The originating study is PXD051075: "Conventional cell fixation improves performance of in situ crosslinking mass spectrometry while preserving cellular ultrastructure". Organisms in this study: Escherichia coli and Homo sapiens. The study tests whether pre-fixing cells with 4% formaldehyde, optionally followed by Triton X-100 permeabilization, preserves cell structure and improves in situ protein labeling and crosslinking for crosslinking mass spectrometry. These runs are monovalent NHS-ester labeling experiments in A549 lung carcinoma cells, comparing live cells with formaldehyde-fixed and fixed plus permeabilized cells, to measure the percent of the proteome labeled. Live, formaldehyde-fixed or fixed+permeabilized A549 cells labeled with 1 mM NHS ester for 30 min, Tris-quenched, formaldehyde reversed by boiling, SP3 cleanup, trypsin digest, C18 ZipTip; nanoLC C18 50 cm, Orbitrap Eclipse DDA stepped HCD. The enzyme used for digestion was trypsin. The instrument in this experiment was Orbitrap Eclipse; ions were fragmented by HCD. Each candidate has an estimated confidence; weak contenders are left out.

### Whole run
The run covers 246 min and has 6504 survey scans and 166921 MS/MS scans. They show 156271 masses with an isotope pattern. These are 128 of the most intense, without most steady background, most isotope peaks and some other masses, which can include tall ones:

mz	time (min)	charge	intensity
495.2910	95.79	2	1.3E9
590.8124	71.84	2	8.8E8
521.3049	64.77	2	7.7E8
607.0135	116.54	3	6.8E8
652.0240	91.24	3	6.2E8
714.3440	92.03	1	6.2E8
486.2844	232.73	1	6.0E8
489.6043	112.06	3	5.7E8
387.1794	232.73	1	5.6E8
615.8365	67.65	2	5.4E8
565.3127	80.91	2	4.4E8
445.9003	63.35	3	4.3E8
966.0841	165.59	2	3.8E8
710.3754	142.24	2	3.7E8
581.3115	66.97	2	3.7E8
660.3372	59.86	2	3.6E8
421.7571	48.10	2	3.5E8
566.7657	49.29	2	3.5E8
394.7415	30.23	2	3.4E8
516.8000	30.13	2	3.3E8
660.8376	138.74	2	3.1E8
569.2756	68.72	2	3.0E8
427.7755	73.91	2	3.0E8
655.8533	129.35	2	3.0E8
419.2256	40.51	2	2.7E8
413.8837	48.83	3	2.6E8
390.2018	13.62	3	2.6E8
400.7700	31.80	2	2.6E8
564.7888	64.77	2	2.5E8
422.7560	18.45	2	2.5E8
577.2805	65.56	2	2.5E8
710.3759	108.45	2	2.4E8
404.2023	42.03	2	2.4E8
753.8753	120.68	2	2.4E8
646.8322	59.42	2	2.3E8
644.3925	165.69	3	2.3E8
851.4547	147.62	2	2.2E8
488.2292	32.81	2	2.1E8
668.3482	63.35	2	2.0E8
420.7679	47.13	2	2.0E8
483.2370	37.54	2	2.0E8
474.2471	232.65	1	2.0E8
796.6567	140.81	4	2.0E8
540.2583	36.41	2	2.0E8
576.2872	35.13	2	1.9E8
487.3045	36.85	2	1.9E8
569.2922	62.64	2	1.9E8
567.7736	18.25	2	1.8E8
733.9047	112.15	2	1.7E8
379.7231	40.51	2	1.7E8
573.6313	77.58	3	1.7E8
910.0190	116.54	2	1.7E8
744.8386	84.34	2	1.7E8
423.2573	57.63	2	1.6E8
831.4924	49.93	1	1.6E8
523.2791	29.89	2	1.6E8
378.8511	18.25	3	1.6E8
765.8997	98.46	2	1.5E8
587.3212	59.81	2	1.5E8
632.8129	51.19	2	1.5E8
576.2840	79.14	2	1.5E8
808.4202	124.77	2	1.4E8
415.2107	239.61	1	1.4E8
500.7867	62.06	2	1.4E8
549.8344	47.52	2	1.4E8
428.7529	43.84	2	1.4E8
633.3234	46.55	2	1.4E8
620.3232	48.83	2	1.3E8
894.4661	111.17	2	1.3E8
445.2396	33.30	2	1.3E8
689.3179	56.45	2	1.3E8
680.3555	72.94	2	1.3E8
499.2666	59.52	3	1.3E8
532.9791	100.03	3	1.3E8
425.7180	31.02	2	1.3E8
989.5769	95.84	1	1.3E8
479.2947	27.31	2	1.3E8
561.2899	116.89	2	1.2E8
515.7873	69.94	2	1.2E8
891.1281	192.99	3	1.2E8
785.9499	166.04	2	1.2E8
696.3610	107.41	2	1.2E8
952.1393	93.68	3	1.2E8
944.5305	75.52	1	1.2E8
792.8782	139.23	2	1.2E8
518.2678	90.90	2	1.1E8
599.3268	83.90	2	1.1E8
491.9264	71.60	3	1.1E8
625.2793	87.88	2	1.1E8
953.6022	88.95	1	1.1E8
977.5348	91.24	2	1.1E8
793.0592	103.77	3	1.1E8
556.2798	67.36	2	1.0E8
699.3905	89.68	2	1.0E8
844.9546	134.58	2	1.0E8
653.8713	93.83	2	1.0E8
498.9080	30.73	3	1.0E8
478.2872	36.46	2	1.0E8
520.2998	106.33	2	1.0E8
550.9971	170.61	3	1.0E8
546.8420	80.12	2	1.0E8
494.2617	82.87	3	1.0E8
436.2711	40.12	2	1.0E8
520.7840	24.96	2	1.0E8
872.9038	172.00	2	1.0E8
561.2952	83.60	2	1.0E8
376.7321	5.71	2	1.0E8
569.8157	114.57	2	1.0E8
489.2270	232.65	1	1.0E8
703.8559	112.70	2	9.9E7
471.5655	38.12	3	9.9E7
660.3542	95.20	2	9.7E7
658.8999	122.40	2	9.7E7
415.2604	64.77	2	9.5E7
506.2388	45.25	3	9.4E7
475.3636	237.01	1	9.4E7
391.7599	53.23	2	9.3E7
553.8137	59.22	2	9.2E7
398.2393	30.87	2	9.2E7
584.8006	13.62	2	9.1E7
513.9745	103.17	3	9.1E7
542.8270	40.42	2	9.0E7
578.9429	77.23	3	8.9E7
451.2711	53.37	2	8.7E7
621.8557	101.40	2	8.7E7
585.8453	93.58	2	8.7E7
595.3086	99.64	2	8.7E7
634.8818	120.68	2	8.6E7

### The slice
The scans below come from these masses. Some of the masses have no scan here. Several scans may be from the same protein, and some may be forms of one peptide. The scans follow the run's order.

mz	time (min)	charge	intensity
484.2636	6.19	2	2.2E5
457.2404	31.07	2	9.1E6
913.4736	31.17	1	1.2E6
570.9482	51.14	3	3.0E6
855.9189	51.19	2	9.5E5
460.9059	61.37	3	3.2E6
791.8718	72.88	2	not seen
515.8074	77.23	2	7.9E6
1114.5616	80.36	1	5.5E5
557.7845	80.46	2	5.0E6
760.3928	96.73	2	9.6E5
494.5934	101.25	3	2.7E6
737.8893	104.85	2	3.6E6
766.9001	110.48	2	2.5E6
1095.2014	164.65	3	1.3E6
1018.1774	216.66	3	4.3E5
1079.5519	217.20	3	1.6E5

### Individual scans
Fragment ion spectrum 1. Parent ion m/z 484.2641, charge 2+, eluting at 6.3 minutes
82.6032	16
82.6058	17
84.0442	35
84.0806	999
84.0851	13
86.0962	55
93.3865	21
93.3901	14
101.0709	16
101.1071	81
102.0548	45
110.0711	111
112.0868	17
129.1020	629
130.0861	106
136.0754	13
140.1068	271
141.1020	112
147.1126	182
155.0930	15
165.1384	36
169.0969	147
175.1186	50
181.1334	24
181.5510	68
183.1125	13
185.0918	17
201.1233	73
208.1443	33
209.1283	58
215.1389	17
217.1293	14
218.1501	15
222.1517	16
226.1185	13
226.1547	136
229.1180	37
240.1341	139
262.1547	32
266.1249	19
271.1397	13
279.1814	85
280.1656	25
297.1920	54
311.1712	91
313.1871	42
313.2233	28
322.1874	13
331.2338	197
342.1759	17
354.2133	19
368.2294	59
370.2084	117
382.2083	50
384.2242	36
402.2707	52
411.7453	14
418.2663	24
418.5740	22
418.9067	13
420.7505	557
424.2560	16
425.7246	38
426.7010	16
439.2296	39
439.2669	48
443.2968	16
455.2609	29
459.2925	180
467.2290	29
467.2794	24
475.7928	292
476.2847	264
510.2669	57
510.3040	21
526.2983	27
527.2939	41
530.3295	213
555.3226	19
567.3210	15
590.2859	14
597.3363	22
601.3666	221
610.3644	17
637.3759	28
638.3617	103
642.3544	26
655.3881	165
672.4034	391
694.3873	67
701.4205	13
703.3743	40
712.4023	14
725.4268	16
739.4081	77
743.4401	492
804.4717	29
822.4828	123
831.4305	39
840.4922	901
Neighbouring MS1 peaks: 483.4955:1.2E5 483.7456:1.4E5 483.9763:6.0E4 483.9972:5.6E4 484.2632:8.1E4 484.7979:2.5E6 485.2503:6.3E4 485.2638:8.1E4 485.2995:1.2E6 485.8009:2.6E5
Assignment: VEPSHK(+56.03)SK
Posterior probability: 0.35
Could also be: none found
From: Sarcoplasmic/endoplasmic reticulum calcium ATPase 2 (ATP2A2, P16615) (or a close relative), if the peptide is right
Peak identities: 84.08 K-NH3 immonium, 129.10 y1-H2O, 147.11 y1, 370.21 y6++, 110.07 H immonium, 130.09 y1-NH3, 101.11 K immonium, 739.41 y6, 201.12 a2, 102.05 E immonium, 425.72 y7-H2O++, 229.12 b2, 84.04 E-H2O immonium, 642.35 y5, 418.27 y3, 555.32 y4

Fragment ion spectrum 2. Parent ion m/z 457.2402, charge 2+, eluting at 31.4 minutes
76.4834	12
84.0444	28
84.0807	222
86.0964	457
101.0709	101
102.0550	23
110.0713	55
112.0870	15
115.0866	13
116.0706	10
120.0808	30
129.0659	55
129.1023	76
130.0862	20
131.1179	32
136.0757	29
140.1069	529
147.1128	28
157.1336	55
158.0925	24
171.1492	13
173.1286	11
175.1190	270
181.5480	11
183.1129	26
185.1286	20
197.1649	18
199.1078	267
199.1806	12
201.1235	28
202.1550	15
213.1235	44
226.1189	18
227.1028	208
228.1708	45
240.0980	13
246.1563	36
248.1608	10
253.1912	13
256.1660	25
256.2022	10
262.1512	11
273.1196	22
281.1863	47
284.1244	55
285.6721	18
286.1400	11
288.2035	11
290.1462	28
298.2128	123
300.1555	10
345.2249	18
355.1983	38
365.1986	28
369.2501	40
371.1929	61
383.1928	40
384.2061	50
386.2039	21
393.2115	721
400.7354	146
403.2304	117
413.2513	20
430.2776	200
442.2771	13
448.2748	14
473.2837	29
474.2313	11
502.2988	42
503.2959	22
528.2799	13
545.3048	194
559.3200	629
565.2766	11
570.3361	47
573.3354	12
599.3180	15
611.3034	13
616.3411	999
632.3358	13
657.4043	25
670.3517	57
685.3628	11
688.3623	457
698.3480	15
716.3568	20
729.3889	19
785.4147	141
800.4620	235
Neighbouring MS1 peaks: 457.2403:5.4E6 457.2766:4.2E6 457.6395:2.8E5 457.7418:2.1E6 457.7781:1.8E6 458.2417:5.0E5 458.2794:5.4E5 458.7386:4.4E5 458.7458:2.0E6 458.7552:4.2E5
Assignment: GAPEGVIDR
Posterior probability: 0.99
Could also be: none found
From: Sarcoplasmic/endoplasmic reticulum calcium ATPase 2 (ATP2A2, P16615) (or a close relative)
Peak identities: 393.21 y7++, 559.32 y5, 86.10 L/I immonium, 688.36 y6, 175.12 y1, 199.11 internal-PE-CO, 227.10 internal-PE, 785.41 y7, 403.23 y3, 101.07 a2, 670.35 y6-H2O, 129.07 b2, 284.12 internal-PEG, 384.21 y7-H2O++, 502.30 y4, 383.19 internal-PEGV, 84.04 E-H2O immonium, 290.15 y2, 158.09 y1-NH3, 102.06 E immonium, 273.12 y2-NH3, 386.20 y3-NH3, 226.12 b3, 112.09 R-NH3 immonium, 611.30 internal-PEGVID, 286.14 internal-EGV

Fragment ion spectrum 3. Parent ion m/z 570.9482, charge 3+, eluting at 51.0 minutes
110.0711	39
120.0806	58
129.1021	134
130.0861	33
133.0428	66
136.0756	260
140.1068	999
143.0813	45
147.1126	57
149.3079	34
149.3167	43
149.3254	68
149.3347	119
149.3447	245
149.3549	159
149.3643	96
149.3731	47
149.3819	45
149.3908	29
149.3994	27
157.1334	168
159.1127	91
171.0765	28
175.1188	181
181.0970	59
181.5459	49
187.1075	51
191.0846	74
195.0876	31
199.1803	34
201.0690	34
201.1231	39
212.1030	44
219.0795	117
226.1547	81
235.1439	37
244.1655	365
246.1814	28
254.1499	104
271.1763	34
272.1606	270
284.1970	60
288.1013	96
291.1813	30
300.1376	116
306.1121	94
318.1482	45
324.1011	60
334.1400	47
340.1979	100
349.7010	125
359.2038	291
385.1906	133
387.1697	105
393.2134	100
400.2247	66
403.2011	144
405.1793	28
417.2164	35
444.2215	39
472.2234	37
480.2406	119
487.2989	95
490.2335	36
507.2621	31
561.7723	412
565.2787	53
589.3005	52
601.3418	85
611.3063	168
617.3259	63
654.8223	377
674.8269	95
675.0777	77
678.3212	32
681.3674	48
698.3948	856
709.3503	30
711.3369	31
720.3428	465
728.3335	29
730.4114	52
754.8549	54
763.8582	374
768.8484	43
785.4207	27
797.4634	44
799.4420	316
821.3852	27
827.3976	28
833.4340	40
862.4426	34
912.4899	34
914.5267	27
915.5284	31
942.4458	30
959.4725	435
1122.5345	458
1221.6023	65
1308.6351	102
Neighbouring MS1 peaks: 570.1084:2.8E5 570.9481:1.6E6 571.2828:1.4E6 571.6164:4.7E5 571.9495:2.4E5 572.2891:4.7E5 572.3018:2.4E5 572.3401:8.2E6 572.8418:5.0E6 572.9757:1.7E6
Assignment: K(+56.03)SMSVYC(+57.02)TPNKPSR
Posterior probability: 0.90
Could also be: none found
From: Sarcoplasmic/endoplasmic reticulum calcium ATPase 2 (ATP2A2, P16615)
Peak identities: 698.39 y6, 720.34 y12++, 1122.53 y9, 959.47 y8, 561.77 y9++, 654.82 y11++, 763.86 y13++, 244.17 a2, 799.44 y7, 359.20 y3, 272.16 b2, 136.08 Y immonium, 175.12 y1, 611.31 y10++, 157.13 a1, 403.20 b3, 385.19 b3-H2O, 349.70 y6++, 480.24 y8++, 219.08 internal-SM, 300.14 internal-MSV-H2O, 254.15 b2-H2O, 1308.64 y11, 340.20 internal-PNK, 288.10 internal-SMS-H2O, 487.30 y4, 306.11 internal-SMS, 159.11 internal-SV-CO, 601.34 y5, 226.15 internal-KP, 191.08 internal-SM-CO, 400.22 y7++, 133.04 C(cam) immonium, 1221.60 y10, 324.10 internal-YC(+57.02), 754.85 y13-H2O++, 565.28 precursor-NH3+++, 589.30 b5, 187.11 internal-SV, 681.37 y6-NH3, 318.15 internal-MSV, 212.10 internal-PN, 472.22 b4-H2O, 490.23 b4, 201.07 internal-SM-H2O, 711.34 y12-H2O++, 942.45 y8-NH3, 405.18 internal-SMSV

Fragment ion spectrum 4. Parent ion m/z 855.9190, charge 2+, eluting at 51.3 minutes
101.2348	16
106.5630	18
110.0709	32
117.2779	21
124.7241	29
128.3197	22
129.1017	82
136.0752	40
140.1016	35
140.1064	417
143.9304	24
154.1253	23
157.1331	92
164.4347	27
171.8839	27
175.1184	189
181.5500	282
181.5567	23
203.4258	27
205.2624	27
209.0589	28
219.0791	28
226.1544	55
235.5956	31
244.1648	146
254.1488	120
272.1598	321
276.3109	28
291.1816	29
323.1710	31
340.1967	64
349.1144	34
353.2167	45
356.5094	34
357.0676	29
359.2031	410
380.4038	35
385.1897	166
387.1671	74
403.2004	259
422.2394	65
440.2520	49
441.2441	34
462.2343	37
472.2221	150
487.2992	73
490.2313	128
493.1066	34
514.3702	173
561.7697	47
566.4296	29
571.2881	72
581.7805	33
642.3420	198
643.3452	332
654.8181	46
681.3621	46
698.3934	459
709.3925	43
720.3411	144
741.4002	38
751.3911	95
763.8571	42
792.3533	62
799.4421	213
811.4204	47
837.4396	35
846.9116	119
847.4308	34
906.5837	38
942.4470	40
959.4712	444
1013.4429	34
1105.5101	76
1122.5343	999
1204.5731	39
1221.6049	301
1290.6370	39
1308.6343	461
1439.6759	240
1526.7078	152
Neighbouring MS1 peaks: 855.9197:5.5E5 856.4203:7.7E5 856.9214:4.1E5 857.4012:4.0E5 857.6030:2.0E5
The same neutral mass as scan 3, at another charge and at about the same time. The peaks in common include scan 3's y8, y9, y9++, y10, y11, y11++, y12++ and y13++.
Assignment: K(+56.03)SMSVYC(+57.02)TPNKPSR
Posterior probability: 0.90
Could also be: none found
From: Sarcoplasmic/endoplasmic reticulum calcium ATPase 2 (ATP2A2, P16615)
Peak identities: 1122.53 y9, 1308.63 y11, 698.39 y6, 959.47 y8, 359.20 y3, 272.16 b2, 1221.60 y10, 403.20 b3, 1439.68 y12, 799.44 y7, 175.12 y1, 385.19 b3-H2O, 1526.71 y13, 472.22 b4-H2O, 244.16 a2, 720.34 y12++, 490.23 b4, 254.15 b2-H2O, 846.91 precursor-H2O++, 157.13 a1, 1105.51 y9-NH3, 487.30 y4, 571.29 b5-H2O, 340.20 internal-PNK, 226.15 internal-KP, 561.77 y9++, 654.82 y11++, 681.36 y6-NH3, 763.86 y13++, 136.08 Y immonium, 942.45 y8-NH3, 1204.57 y10-NH3, 462.23 a4, 1013.44 b8, 441.24 internal-TPNK, 219.08 internal-SM

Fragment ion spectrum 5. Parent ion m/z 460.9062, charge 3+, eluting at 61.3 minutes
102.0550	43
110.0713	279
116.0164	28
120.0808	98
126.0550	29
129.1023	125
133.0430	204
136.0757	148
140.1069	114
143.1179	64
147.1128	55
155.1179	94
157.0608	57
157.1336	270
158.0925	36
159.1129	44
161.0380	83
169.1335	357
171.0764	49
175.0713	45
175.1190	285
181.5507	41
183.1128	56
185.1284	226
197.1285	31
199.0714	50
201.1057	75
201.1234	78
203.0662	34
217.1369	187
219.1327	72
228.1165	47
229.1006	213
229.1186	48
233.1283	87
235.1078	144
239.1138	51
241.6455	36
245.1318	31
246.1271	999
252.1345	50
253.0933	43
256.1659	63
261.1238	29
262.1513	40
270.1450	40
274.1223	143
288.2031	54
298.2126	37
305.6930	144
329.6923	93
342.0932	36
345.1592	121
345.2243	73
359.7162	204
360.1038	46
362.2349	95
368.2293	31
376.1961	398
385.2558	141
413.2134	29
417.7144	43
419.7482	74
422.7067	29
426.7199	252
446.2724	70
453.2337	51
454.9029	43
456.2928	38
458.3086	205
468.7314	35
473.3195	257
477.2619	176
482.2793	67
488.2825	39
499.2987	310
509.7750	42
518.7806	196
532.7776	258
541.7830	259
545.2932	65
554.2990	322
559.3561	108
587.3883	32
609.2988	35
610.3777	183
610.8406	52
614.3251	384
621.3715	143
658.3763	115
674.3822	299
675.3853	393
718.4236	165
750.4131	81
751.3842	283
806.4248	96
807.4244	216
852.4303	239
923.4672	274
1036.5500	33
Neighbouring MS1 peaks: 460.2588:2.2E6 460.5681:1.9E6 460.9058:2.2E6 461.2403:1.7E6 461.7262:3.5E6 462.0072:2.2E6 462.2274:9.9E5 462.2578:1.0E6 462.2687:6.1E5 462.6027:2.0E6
Assignment: C(+57.02)LALATHDNPLR
Posterior probability: 0.99
Could also be: none found
From: Sarcoplasmic/endoplasmic reticulum calcium ATPase 2 (ATP2A2, P16615)
Peak identities: 246.13 a2, 376.20 y6++, 614.33 y5, 554.30 y10++, 499.30 y4, 175.12 y1, 751.38 y6, 110.07 H immonium, 923.47 y8, 157.13 internal-LA-CO, 426.72 y7++, 852.43 y7, 185.13 internal-LA, 133.04 a1, 518.78 y9++, 274.12 b2, 385.26 y3, 345.16 b3, 545.29 y10-H2O++, 256.17 internal-ALA, 288.20 y2, 610.84 y11++, 453.23 y8-H2O++, 239.11 internal-TH, 253.09 internal-HD, 454.90 precursor-H2O+++, 417.71 y7-H2O++, 509.78 y9-H2O++, 298.21 internal-LAL, 158.09 y1-NH3, 1036.55 y9, 368.23 y3-NH3

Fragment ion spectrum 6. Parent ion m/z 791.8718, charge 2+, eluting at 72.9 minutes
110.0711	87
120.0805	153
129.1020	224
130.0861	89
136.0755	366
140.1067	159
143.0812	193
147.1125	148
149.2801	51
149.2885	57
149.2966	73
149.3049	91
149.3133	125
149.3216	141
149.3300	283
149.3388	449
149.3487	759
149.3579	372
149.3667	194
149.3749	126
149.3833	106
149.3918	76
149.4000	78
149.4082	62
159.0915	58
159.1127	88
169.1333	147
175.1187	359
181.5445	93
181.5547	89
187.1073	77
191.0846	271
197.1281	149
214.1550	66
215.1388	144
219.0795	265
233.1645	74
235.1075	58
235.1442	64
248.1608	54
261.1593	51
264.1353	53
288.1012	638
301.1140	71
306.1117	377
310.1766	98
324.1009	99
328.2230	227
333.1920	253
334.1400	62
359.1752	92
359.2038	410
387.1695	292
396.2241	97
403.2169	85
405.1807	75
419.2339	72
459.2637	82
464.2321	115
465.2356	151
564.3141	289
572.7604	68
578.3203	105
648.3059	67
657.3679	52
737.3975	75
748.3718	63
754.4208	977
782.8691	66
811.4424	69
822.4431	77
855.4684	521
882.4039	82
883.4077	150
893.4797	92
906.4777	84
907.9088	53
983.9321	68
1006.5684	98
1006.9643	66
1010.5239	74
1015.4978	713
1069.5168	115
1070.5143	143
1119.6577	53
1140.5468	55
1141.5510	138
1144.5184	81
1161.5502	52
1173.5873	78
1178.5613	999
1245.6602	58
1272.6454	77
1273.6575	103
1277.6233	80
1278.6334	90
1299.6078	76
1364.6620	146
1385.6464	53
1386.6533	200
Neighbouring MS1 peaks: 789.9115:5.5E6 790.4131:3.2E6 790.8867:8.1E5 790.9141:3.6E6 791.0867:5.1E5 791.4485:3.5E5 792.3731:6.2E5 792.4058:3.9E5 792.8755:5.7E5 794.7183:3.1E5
Assignment: SMSVYC(+57.02)TPNK(+56.03)PSR
Posterior probability: 0.90
Could also be: none found
From: Sarcoplasmic/endoplasmic reticulum calcium ATPase 2 (ATP2A2, P16615)
Peak identities: 1178.56 y9, 754.42 y6, 1015.50 y8, 288.10 b3-H2O, 855.47 y7, 359.20 y3, 306.11 b3, 136.08 Y immonium, 175.12 y1, 387.17 b4-H2O, 191.08 a2, 219.08 b2, 1364.66 y11, 324.10 internal-YC(+57.02), 396.22 internal-PNK(+56.03), 1278.63 y10 M+1, 159.11 internal-SV-CO, 1277.62 y10, 187.11 internal-SV, 737.40 y6-NH3, 405.18 b4, 419.23 y7-H2O++, 782.87 precursor-H2O++, 657.37 y5

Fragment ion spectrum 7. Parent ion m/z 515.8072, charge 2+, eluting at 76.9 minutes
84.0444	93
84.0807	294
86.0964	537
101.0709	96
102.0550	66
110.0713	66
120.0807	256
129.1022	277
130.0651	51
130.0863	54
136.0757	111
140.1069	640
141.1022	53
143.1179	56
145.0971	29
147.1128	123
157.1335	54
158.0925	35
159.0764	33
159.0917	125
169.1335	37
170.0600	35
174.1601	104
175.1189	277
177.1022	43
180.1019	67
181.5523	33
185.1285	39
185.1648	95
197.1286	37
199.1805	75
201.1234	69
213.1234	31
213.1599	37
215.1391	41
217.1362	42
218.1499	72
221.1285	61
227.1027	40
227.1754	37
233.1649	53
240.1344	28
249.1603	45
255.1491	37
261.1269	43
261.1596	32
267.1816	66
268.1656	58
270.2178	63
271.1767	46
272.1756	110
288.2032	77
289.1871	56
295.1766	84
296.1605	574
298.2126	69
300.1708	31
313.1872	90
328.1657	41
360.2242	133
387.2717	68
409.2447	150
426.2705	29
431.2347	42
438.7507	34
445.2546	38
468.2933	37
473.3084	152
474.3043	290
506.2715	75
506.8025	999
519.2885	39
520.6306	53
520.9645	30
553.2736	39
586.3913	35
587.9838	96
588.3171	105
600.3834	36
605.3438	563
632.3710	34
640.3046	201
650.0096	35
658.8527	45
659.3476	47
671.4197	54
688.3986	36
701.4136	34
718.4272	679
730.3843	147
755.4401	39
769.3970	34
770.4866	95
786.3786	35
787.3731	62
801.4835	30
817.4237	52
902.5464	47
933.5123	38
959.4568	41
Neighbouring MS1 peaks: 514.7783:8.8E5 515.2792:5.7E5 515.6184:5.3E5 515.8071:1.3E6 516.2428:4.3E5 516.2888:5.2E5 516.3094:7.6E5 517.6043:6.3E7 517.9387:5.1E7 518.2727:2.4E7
Assignment: QK(+56.03)IMSVIR
Posterior probability: 0.90
Could also be: none found
From: Sarcoplasmic/endoplasmic reticulum calcium ATPase 2 (ATP2A2, P16615)
Peak identities: 506.80 precursor-H2O++, 718.43 y6, 296.16 b2-NH3, 605.34 y5, 86.10 L/I immonium, 474.30 y4, 175.12 y1, 409.24 b3-NH3, 588.32 y5-NH3, 101.07 a1, 185.16 internal-VI-CO, 84.04 Q-NH3 immonium, 313.19 b2, 295.18 b2-H2O, 288.20 y2, 298.21 internal-K(+56.03)I, 387.27 y3, 270.22 internal-K(+56.03)I-CO, 902.55 y7, 271.18 y2-NH3, 431.23 internal-IMSV, 213.16 internal-VI, 158.09 y1-NH3, 426.27 b3

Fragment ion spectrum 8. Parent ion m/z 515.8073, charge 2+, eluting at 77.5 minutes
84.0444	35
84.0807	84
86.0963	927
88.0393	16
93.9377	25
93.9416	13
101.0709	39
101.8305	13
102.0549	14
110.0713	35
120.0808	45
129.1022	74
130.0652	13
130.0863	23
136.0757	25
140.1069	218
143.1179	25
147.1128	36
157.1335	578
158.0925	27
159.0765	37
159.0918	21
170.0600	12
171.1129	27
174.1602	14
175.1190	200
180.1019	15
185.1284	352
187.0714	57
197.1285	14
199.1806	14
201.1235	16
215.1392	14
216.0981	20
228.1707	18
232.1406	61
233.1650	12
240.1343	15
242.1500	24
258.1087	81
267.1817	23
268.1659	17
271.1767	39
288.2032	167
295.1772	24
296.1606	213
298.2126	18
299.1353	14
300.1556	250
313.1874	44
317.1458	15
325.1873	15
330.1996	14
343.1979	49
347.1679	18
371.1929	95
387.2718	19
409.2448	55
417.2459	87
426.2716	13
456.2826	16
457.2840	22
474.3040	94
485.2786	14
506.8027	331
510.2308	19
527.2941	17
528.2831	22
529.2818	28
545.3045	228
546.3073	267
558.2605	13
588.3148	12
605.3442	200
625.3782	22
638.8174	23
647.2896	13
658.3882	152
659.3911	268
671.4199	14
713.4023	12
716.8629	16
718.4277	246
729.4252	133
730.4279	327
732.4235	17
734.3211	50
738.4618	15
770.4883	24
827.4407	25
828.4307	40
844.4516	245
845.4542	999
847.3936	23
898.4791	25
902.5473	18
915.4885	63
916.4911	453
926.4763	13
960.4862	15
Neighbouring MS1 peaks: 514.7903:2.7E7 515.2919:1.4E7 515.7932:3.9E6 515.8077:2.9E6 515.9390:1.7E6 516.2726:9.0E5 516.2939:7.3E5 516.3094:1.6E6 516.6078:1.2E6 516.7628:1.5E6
Same precursor as scan 7. Recurring here: scan 7's b3, y1, y2, y3, y4, y5, y6 and y7.
Assignment: QK(+56.03)IMSVIR
Posterior probability: 0.90
Could also be: none found
From: Sarcoplasmic/endoplasmic reticulum calcium ATPase 2 (ATP2A2, P16615)
Peak identities: 86.10 L/I immonium, 506.80 precursor-H2O++, 718.43 y6, 296.16 b2-NH3, 175.12 y1, 605.34 y5, 288.20 y2, 474.30 y4, 409.24 b3-NH3, 313.19 b2, 101.07 a1, 271.18 y2-NH3, 84.04 Q-NH3 immonium, 158.09 y1-NH3, 295.18 b2-H2O, 387.27 y3, 902.55 y7, 426.27 b3, 588.31 y5-NH3

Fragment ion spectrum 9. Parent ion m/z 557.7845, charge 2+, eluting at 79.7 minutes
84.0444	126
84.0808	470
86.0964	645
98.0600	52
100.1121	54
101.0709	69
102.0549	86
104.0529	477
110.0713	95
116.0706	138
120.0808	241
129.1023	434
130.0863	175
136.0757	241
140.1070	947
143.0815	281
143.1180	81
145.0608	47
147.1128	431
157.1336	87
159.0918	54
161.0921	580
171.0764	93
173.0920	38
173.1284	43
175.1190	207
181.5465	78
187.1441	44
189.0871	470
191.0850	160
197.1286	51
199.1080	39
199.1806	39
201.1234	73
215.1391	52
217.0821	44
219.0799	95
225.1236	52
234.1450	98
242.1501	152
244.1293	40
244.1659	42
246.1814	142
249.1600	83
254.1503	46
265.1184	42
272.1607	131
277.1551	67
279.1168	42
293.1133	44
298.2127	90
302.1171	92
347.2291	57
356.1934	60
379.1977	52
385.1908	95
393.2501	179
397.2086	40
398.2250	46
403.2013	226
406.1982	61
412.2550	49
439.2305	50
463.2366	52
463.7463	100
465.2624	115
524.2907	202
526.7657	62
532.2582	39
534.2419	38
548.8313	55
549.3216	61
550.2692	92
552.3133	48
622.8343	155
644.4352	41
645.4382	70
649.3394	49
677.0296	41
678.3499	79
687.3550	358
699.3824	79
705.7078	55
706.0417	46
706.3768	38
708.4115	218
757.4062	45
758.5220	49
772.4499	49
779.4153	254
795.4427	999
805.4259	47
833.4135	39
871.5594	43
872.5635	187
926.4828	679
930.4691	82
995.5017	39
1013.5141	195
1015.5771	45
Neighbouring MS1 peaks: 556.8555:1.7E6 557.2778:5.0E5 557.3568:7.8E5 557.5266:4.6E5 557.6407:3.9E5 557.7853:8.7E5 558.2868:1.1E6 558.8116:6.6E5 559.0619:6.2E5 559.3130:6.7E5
Assignment: TSMSK(+56.03)MFVK
Posterior probability: 0.90
Could also be: none found
From: Sarcoplasmic/endoplasmic reticulum calcium ATPase 2 (ATP2A2, P16615)
Peak identities: 795.44 y6, 926.48 y7, 161.09 a2, 104.05 M immonium, 84.08 K-NH3 immonium, 189.09 b2, 129.10 y1-H2O, 147.11 y1, 120.08 F immonium, 403.20 internal-MSK(+56.03), 708.41 y5, 524.29 y4, 1013.51 y8, 393.25 y3, 130.09 y1-NH3, 246.18 y2, 463.75 y7++, 385.19 internal-MSK(+56.03)-H2O, 171.08 b2-H2O, 550.27 internal-SK(+56.03)MF, 302.12 b3-H2O, 463.24 internal-K(+56.03)MF, 398.23 y6++, 995.50 y8-H2O, 534.24 internal-MSK(+56.03)M

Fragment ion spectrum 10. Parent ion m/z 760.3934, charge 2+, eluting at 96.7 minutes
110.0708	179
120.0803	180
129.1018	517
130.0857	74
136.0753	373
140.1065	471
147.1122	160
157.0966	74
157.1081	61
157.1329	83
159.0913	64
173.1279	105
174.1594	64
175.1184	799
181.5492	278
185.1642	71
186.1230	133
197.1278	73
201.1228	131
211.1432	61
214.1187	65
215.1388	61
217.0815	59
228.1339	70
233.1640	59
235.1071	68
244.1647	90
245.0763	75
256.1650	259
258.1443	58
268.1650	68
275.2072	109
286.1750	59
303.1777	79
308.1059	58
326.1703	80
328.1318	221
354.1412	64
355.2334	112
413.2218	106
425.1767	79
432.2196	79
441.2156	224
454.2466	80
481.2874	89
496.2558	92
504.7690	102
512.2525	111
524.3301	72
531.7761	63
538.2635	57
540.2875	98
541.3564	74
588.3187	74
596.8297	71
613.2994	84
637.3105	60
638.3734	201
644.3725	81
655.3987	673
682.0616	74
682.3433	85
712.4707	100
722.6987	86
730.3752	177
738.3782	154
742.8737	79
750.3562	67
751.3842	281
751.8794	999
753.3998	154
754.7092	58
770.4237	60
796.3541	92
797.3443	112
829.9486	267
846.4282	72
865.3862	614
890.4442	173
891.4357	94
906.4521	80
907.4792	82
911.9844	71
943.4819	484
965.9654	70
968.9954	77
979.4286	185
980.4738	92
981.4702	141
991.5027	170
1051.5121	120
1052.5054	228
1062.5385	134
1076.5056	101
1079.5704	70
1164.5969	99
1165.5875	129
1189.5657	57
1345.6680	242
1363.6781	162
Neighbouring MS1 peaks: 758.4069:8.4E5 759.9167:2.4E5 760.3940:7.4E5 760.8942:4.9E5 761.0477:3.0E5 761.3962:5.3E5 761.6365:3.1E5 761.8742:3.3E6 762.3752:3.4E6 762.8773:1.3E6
Assignment: C(+39.99)LALATHDNPLRR
Posterior probability: 0.70
Could also be: none found
From: Sarcoplasmic/endoplasmic reticulum calcium ATPase 2 (ATP2A2, P16615), if the peptide is right
Peak identities: 751.88 precursor-NH3++, 175.12 y1, 655.40 y5, 865.39 b8, 751.38 precursor-H2O++, 256.17 internal-ALA, 1345.67 b12, 441.22 b4, 328.13 b3, 638.37 y5-NH3, 979.43 b9, 110.07 H immonium, 991.50 y8-NH3, 753.40 y6-NH3, 1062.54 y9-NH3, 512.25 b5, 413.22 a4, 504.77 y8++, 540.29 y9++, 496.26 y8-NH3++, 481.29 internal-NPLR, 613.30 b6, 907.48 y7, 454.25 y7++, 425.18 internal-ATHD, 541.36 y4, 588.32 y10-NH3++, 524.33 y4-NH3, 596.83 y10++, 1079.57 y9, 268.17 internal-LAT-H2O, 750.36 b7, 354.14 internal-THD, 531.78 y9-NH3++, 157.11 y1-H2O, 211.14 internal-PL, 770.42 y6, 286.18 internal-LAT, 1189.57 b11

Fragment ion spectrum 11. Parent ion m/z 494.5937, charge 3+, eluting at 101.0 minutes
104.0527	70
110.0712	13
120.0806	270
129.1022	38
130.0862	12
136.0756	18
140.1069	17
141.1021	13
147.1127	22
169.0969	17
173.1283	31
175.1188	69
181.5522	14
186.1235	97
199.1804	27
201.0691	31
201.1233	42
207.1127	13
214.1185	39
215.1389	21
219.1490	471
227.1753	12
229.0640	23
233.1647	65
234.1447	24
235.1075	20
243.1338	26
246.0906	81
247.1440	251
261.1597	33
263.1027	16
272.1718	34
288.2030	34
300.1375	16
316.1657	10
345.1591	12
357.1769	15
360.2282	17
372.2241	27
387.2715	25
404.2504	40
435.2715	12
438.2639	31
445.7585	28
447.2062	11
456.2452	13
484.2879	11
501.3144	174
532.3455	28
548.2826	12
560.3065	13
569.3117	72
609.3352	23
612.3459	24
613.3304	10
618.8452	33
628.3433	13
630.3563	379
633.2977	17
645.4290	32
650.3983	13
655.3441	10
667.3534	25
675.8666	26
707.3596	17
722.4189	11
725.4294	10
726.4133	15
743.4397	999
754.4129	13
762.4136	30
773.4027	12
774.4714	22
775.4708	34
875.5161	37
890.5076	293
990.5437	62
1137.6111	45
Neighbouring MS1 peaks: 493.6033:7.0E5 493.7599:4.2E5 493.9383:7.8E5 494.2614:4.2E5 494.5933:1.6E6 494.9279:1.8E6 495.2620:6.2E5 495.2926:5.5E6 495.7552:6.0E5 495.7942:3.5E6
Assignment: MNVFDTELKGLSK
Posterior probability: 0.99
Could also be: none found
From: Sarcoplasmic/endoplasmic reticulum calcium ATPase 2 (ATP2A2, P16615)
Peak identities: 120.08 F immonium, 246.09 b2, 569.31 y10++, 104.05 M immonium, 990.54 y9, 1137.61 y10, 404.25 y4, 129.10 y1-H2O, 875.52 y8, 618.85 y11++, 645.43 y6, 438.26 y8++, 532.35 y5, 675.87 y12++, 667.35 y12-NH3++, 234.14 y2, 229.06 b2-NH3, 147.11 y1, 774.47 y7, 560.31 y10-H2O++, 345.16 b3, 130.09 y1-NH3
Apparently also in the isolation window: VFLENVIR (2+), giving 175.12 y1, 247.14 b2, 288.20 y2, 360.23 b3, 387.27 y3, 501.31 y4, 630.36 y5, 743.44 y6, 890.51 y7

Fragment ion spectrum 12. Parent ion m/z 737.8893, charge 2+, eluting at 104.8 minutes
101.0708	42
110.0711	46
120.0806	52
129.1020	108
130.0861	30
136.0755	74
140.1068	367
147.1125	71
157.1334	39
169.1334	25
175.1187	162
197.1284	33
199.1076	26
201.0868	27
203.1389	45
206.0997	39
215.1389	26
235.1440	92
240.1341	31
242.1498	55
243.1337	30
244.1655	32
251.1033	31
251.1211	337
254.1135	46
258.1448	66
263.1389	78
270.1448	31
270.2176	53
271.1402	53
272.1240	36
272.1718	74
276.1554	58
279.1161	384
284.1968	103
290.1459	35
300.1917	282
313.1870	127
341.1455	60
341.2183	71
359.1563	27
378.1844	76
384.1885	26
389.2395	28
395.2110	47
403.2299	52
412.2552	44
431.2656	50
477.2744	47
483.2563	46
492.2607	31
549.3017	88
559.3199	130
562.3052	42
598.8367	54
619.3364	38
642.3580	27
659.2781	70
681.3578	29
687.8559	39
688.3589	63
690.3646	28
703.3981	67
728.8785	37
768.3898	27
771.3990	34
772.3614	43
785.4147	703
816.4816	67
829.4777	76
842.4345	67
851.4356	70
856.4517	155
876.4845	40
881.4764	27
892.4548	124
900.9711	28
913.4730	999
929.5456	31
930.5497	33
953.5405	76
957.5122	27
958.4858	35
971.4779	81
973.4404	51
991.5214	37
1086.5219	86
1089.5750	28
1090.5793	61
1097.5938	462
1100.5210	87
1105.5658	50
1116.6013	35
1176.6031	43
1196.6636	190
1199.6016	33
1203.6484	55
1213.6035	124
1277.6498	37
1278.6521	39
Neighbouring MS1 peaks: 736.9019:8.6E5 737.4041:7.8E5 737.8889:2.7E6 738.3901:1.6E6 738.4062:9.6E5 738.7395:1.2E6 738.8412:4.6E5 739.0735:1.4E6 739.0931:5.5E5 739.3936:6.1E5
Against scan 2, this peptide measures about 561.30 Da heavier. Shared peaks include scan 2's y1, y2, y3, y5, y6 and y7. Moved by the same mass: that scan's b2 to 690.36 (b6 here).
Assignment: MFVK(+56.03)GAPEGVIDR
Posterior probability: 0.90
Could also be: none found
From: Sarcoplasmic/endoplasmic reticulum calcium ATPase 2 (ATP2A2, P16615) (or a close relative)
Peak identities: 913.47 y9, 785.41 y7, 1097.59 y10, 279.12 b2, 251.12 a2, 1196.66 y11, 175.12 y1, 856.45 y8, 559.32 y5, 313.19 internal-K(+56.03)GA, 284.20 internal-VK(+56.03), 549.30 y10++, 378.18 b3, 341.22 internal-VK(+56.03)G, 688.36 y6, 242.15 internal-K(+56.03)G, 598.84 y11++, 120.08 F immonium, 403.23 y3, 431.27 internal-FVK(+56.03), 412.26 internal-VK(+56.03)GA, 562.31 b4, 728.88 precursor-H2O++, 290.15 y2, 690.36 b6, 768.39 y7-NH3

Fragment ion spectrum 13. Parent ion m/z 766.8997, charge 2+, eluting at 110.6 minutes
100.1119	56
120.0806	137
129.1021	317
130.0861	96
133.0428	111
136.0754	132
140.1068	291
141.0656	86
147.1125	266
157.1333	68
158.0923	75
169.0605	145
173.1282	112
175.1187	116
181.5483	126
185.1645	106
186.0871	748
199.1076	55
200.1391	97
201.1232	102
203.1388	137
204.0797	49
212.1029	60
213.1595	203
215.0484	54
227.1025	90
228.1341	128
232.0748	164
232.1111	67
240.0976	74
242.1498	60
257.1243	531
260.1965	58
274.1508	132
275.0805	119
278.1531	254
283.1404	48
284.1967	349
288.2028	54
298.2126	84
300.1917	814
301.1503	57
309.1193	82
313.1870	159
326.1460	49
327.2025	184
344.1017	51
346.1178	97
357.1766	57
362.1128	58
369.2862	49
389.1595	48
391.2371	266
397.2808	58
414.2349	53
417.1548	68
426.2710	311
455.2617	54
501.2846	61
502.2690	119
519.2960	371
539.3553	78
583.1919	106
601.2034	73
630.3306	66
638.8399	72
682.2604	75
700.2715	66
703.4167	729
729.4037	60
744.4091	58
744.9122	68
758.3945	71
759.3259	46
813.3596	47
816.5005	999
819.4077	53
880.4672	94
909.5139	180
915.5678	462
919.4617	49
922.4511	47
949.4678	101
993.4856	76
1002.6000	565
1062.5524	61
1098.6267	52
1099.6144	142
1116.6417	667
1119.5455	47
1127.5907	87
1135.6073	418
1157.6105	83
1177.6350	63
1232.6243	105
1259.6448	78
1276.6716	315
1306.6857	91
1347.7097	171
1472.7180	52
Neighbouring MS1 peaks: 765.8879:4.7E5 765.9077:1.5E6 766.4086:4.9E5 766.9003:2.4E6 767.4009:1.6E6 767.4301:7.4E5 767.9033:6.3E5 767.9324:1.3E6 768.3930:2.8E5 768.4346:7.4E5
Assignment: ANAC(+57.02)NSVIK(+56.03)QLMK
Posterior probability: 0.90
Could also be: none found
From: Sarcoplasmic/endoplasmic reticulum calcium ATPase 2 (ATP2A2, P16615)
Peak identities: 816.50 y6, 300.19 internal-SVI, 186.09 b2, 703.42 y5, 1116.64 y9, 1002.60 y8, 257.12 b3, 915.57 y7, 519.30 y4, 129.10 y1-H2O, 1276.67 y10, 426.27 internal-IK(+56.03)Q, 147.11 y1, 391.24 y3, 278.15 y2, 213.16 internal-VI, 1347.71 y11, 232.07 internal-AC(+57.02), 313.19 internal-K(+56.03)Q, 169.06 b2-NH3, 1099.61 y9-NH3, 275.08 internal-C(+57.02)N, 502.27 y4-NH3, 133.04 C(cam) immonium, 185.16 internal-VI-CO, 346.12 internal-NAC(+57.02), 130.09 y1-NH3, 298.21 internal-IK(+56.03), 539.36 internal-IK(+56.03)QL, 1259.64 y10-NH3, 158.09 a2, 240.10 b3-NH3, 601.20 b6-NH3, 638.84 y10++, 417.15 b4, 630.33 y10-NH3++, 700.27 b7-NH3, 501.28 y4-H2O, 242.15 internal-QL, 362.11 internal-C(+57.02)NS, 397.28 internal-VIK(+56.03), 301.15 internal-NSV, 414.23 internal-NSVI, 1098.63 y9-H2O, 344.10 internal-C(+57.02)NS-H2O, 204.08 internal-AC(+57.02)-CO, 283.14 internal-NSV-H2O, 389.16 a4, 813.36 b8-NH3

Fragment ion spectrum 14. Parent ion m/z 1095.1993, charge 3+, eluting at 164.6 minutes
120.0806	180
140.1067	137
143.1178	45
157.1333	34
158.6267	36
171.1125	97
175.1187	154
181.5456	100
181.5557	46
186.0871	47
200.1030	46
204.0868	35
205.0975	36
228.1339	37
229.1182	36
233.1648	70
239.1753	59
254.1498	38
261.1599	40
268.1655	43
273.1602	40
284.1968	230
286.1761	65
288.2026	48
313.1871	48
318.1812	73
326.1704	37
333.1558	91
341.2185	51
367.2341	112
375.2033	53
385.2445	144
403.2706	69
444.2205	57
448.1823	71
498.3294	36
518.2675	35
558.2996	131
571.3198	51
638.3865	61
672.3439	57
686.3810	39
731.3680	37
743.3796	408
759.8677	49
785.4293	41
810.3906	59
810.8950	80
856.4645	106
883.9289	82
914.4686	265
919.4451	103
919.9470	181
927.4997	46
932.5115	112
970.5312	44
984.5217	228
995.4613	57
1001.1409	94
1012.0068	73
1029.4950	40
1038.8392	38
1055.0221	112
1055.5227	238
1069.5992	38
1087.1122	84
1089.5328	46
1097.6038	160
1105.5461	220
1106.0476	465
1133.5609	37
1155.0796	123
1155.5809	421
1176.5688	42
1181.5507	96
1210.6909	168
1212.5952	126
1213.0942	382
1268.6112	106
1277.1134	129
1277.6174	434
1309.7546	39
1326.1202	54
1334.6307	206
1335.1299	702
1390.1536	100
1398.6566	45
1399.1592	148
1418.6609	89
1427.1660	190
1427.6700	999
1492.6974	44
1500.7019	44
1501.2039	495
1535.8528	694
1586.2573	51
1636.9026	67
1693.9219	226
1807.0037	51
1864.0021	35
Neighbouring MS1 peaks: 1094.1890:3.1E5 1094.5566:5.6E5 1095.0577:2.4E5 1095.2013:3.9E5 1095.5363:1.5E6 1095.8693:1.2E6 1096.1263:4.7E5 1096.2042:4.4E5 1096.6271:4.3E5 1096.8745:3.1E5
Assignment: IGIFGQDEDVTSK(+56.03)AFTGREFDELNPSAQR
Posterior probability: 0.85
Could also be: none found
From: Sarcoplasmic/endoplasmic reticulum calcium ATPase 2 (ATP2A2, P16615)
Peak identities: 1106.05 y19++ M+1, 914.47 y8, 1055.52 y18++ M+1, 284.20 b3, 1105.55 y19++, 1334.63 y23++, 1427.17 y25++, 919.95 y16++ M+1, 120.08 F immonium, 175.12 y1, 558.30 y5, 1277.11 y22++, 1212.60 y21++, 1155.08 y20++, 1055.02 y18++, 1268.61 y22-NH3++, 919.45 y16++, 1390.15 y24-NH3++, 171.11 b2, 333.16 internal-FGQ, 1418.66 y25-NH3++, 883.93 y15++, 810.90 y14++ M+1, 318.18 internal-GIF, 448.18 internal-FGQD, 810.39 y14++, 444.22 y4-NH3, 672.34 y6, 1326.12 y23-NH3++, 375.20 internal-GIFG, 759.87 y13++, 1089.53 precursor-NH3+++, 143.12 a2, 1398.66 y24++, 1500.70 y26++, 1176.57 y10, 785.43 y7, 1029.50 y9, 731.37 b7

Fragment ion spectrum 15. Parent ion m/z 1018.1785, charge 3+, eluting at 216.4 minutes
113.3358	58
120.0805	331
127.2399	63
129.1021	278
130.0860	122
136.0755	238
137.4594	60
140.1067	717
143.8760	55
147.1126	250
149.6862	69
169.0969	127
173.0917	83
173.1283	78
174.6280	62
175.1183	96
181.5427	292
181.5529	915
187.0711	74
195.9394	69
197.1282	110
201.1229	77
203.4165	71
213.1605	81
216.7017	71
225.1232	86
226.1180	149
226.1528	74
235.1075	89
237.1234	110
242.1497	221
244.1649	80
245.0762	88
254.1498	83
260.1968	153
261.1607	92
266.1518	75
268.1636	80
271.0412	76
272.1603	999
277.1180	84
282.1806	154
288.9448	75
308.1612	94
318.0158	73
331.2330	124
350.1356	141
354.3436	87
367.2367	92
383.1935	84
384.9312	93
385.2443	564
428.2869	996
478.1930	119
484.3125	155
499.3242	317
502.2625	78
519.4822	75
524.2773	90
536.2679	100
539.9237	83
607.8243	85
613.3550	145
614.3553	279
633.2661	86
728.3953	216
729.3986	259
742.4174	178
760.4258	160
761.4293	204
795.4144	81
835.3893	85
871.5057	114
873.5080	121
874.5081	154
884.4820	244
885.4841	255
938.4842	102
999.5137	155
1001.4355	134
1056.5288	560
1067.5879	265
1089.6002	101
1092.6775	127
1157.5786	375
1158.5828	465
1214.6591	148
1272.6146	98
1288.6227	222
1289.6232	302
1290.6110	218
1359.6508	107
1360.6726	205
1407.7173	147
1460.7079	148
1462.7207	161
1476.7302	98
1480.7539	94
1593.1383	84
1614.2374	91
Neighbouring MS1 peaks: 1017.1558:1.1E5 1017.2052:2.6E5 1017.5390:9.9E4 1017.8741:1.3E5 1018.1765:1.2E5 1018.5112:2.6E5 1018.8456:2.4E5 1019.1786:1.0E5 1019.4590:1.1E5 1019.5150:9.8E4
Assignment: SK(+56.03)IVEFLQSFDEITAMTGDGVNDAPALK
Posterior probability: 0.90
Could also be: none found
From: Sarcoplasmic/endoplasmic reticulum calcium ATPase 2 (ATP2A2, P16615)
Peak identities: 272.16 b2, 428.29 y4, 385.24 b3, 1056.53 y11, 1158.58 y12 M+1, 1157.58 y12, 120.08 F immonium, 499.32 y5, 1289.62 y13 M+1, 614.36 y6, 129.10 y1-H2O, 885.48 y9 M+1, 147.11 y1, 884.48 y9, 1288.62 y13, 242.15 internal-LQ, 728.40 y7, 742.42 b6-H2O, 1462.72 b12-NH3, 760.43 b6, 484.31 b4, 999.51 y10, 282.18 internal-PAL, 260.20 y2, 1460.71 y15, 613.36 b5, 350.14 internal-SFD, 169.10 internal-AP, 331.23 y3, 130.09 y1-NH3, 873.51 b7, 478.19 internal-QSFD, 1359.65 y14, 367.24 b3-H2O, 261.16 internal-FL, 235.11 internal-SF, 245.08 internal-DE, 277.12 internal-EF, 173.09 internal-TA, 254.15 b2-H2O, 213.16 internal-IV, 244.16 a2, 187.07 internal-DA

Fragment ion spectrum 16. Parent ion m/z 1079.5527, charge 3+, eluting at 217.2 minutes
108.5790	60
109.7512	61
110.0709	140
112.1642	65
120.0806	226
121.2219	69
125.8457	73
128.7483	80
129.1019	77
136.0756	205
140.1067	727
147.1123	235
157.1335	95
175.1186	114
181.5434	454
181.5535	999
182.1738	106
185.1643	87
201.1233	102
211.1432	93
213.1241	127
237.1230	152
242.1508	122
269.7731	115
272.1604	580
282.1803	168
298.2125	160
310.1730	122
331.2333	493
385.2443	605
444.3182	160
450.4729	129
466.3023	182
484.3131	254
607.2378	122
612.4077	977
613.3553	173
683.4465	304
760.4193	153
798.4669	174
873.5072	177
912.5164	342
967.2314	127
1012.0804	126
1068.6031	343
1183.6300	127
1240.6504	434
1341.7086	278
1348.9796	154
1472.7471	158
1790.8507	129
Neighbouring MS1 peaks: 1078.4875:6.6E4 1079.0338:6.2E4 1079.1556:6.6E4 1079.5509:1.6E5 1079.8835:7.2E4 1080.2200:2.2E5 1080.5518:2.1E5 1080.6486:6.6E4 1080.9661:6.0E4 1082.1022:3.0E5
Compared with scan 15, the neutral mass is about 184.12 Da heavier. Recurring here: scan 15's b2, b3, b4, b5, b6, b7 and y1. Shifted by that mass: scan 15's y2 to 444.32 (y3 here), y4 to 612.41 (y5 here), y5 to 683.45 (y6 here), y6 to 798.47 (y7 here), y7 to 912.52 (y8 here).
Assignment: SK(+56.03)IVEFLQSFDEITAMTGDGVNDAPALK(+56.03)K
Posterior probability: 0.90
Could also be: none found
From: Sarcoplasmic/endoplasmic reticulum calcium ATPase 2 (ATP2A2, P16615)
Peak identities: 612.41 y5, 385.24 b3, 272.16 b2, 331.23 y2, 1240.65 y12, 1068.60 y10, 912.52 y8, 683.45 y6, 1341.71 y13, 484.31 b4, 147.11 y1, 120.08 F immonium, 466.30 b4-H2O, 873.51 b7, 798.47 y7, 613.36 b5, 282.18 internal-PAL, 444.32 y3, 298.21 internal-K(+56.03)I, 1472.75 y14, 760.42 b6, 1183.63 y11, 242.15 internal-LQ, 129.10 y1-H2O

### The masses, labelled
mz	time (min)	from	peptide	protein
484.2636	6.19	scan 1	VEPSHK(+56.03)SK (only a guess)	ATP2A2 (or a close relative), if the peptide is right
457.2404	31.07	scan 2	GAPEGVIDR	ATP2A2 (or a close relative)
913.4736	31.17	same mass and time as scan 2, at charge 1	GAPEGVIDR	ATP2A2 (or a close relative)
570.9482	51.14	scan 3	K(+56.03)SMSVYC(+57.02)TPNKPSR	ATP2A2
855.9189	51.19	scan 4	K(+56.03)SMSVYC(+57.02)TPNKPSR	ATP2A2
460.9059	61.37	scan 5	C(+57.02)LALATHDNPLR	ATP2A2
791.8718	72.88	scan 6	SMSVYC(+57.02)TPNK(+56.03)PSR	ATP2A2
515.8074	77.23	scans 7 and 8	QK(+56.03)IMSVIR	ATP2A2
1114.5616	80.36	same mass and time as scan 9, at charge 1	TSMSK(+56.03)MFVK	ATP2A2
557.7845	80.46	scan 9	TSMSK(+56.03)MFVK	ATP2A2
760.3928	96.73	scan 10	C(+39.99)LALATHDNPLRR (uncertain)	ATP2A2, if the peptide is right
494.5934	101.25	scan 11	MNVFDTELKGLSK	ATP2A2
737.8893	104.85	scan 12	MFVK(+56.03)GAPEGVIDR	ATP2A2 (or a close relative)
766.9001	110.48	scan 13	ANAC(+57.02)NSVIK(+56.03)QLMK	ATP2A2
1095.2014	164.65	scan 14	IGIFGQDEDVTSK(+56.03)AFTGREFDELNPSAQR	ATP2A2
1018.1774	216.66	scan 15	SK(+56.03)IVEFLQSFDEITAMTGDGVNDAPALK	ATP2A2
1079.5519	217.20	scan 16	SK(+56.03)IVEFLQSFDEITAMTGDGVNDAPALK(+56.03)K	ATP2A2

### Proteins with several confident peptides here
- Scans 2, 3, 4, 5, 6, 7, 8, 9, 11, 12, 13, 14, 15 and 16: 12 peptides of Sarcoplasmic/endoplasmic reticulum calcium ATPase 2 (ATP2A2, P16615). These scans cover residues 452-464, 468-480, 492-523, 542-549, 560-571, 638-666 and 684-712 of its 1042 residues. 2 of the peptides could also come from a close relative. Scans 1 and 10 may belong here too.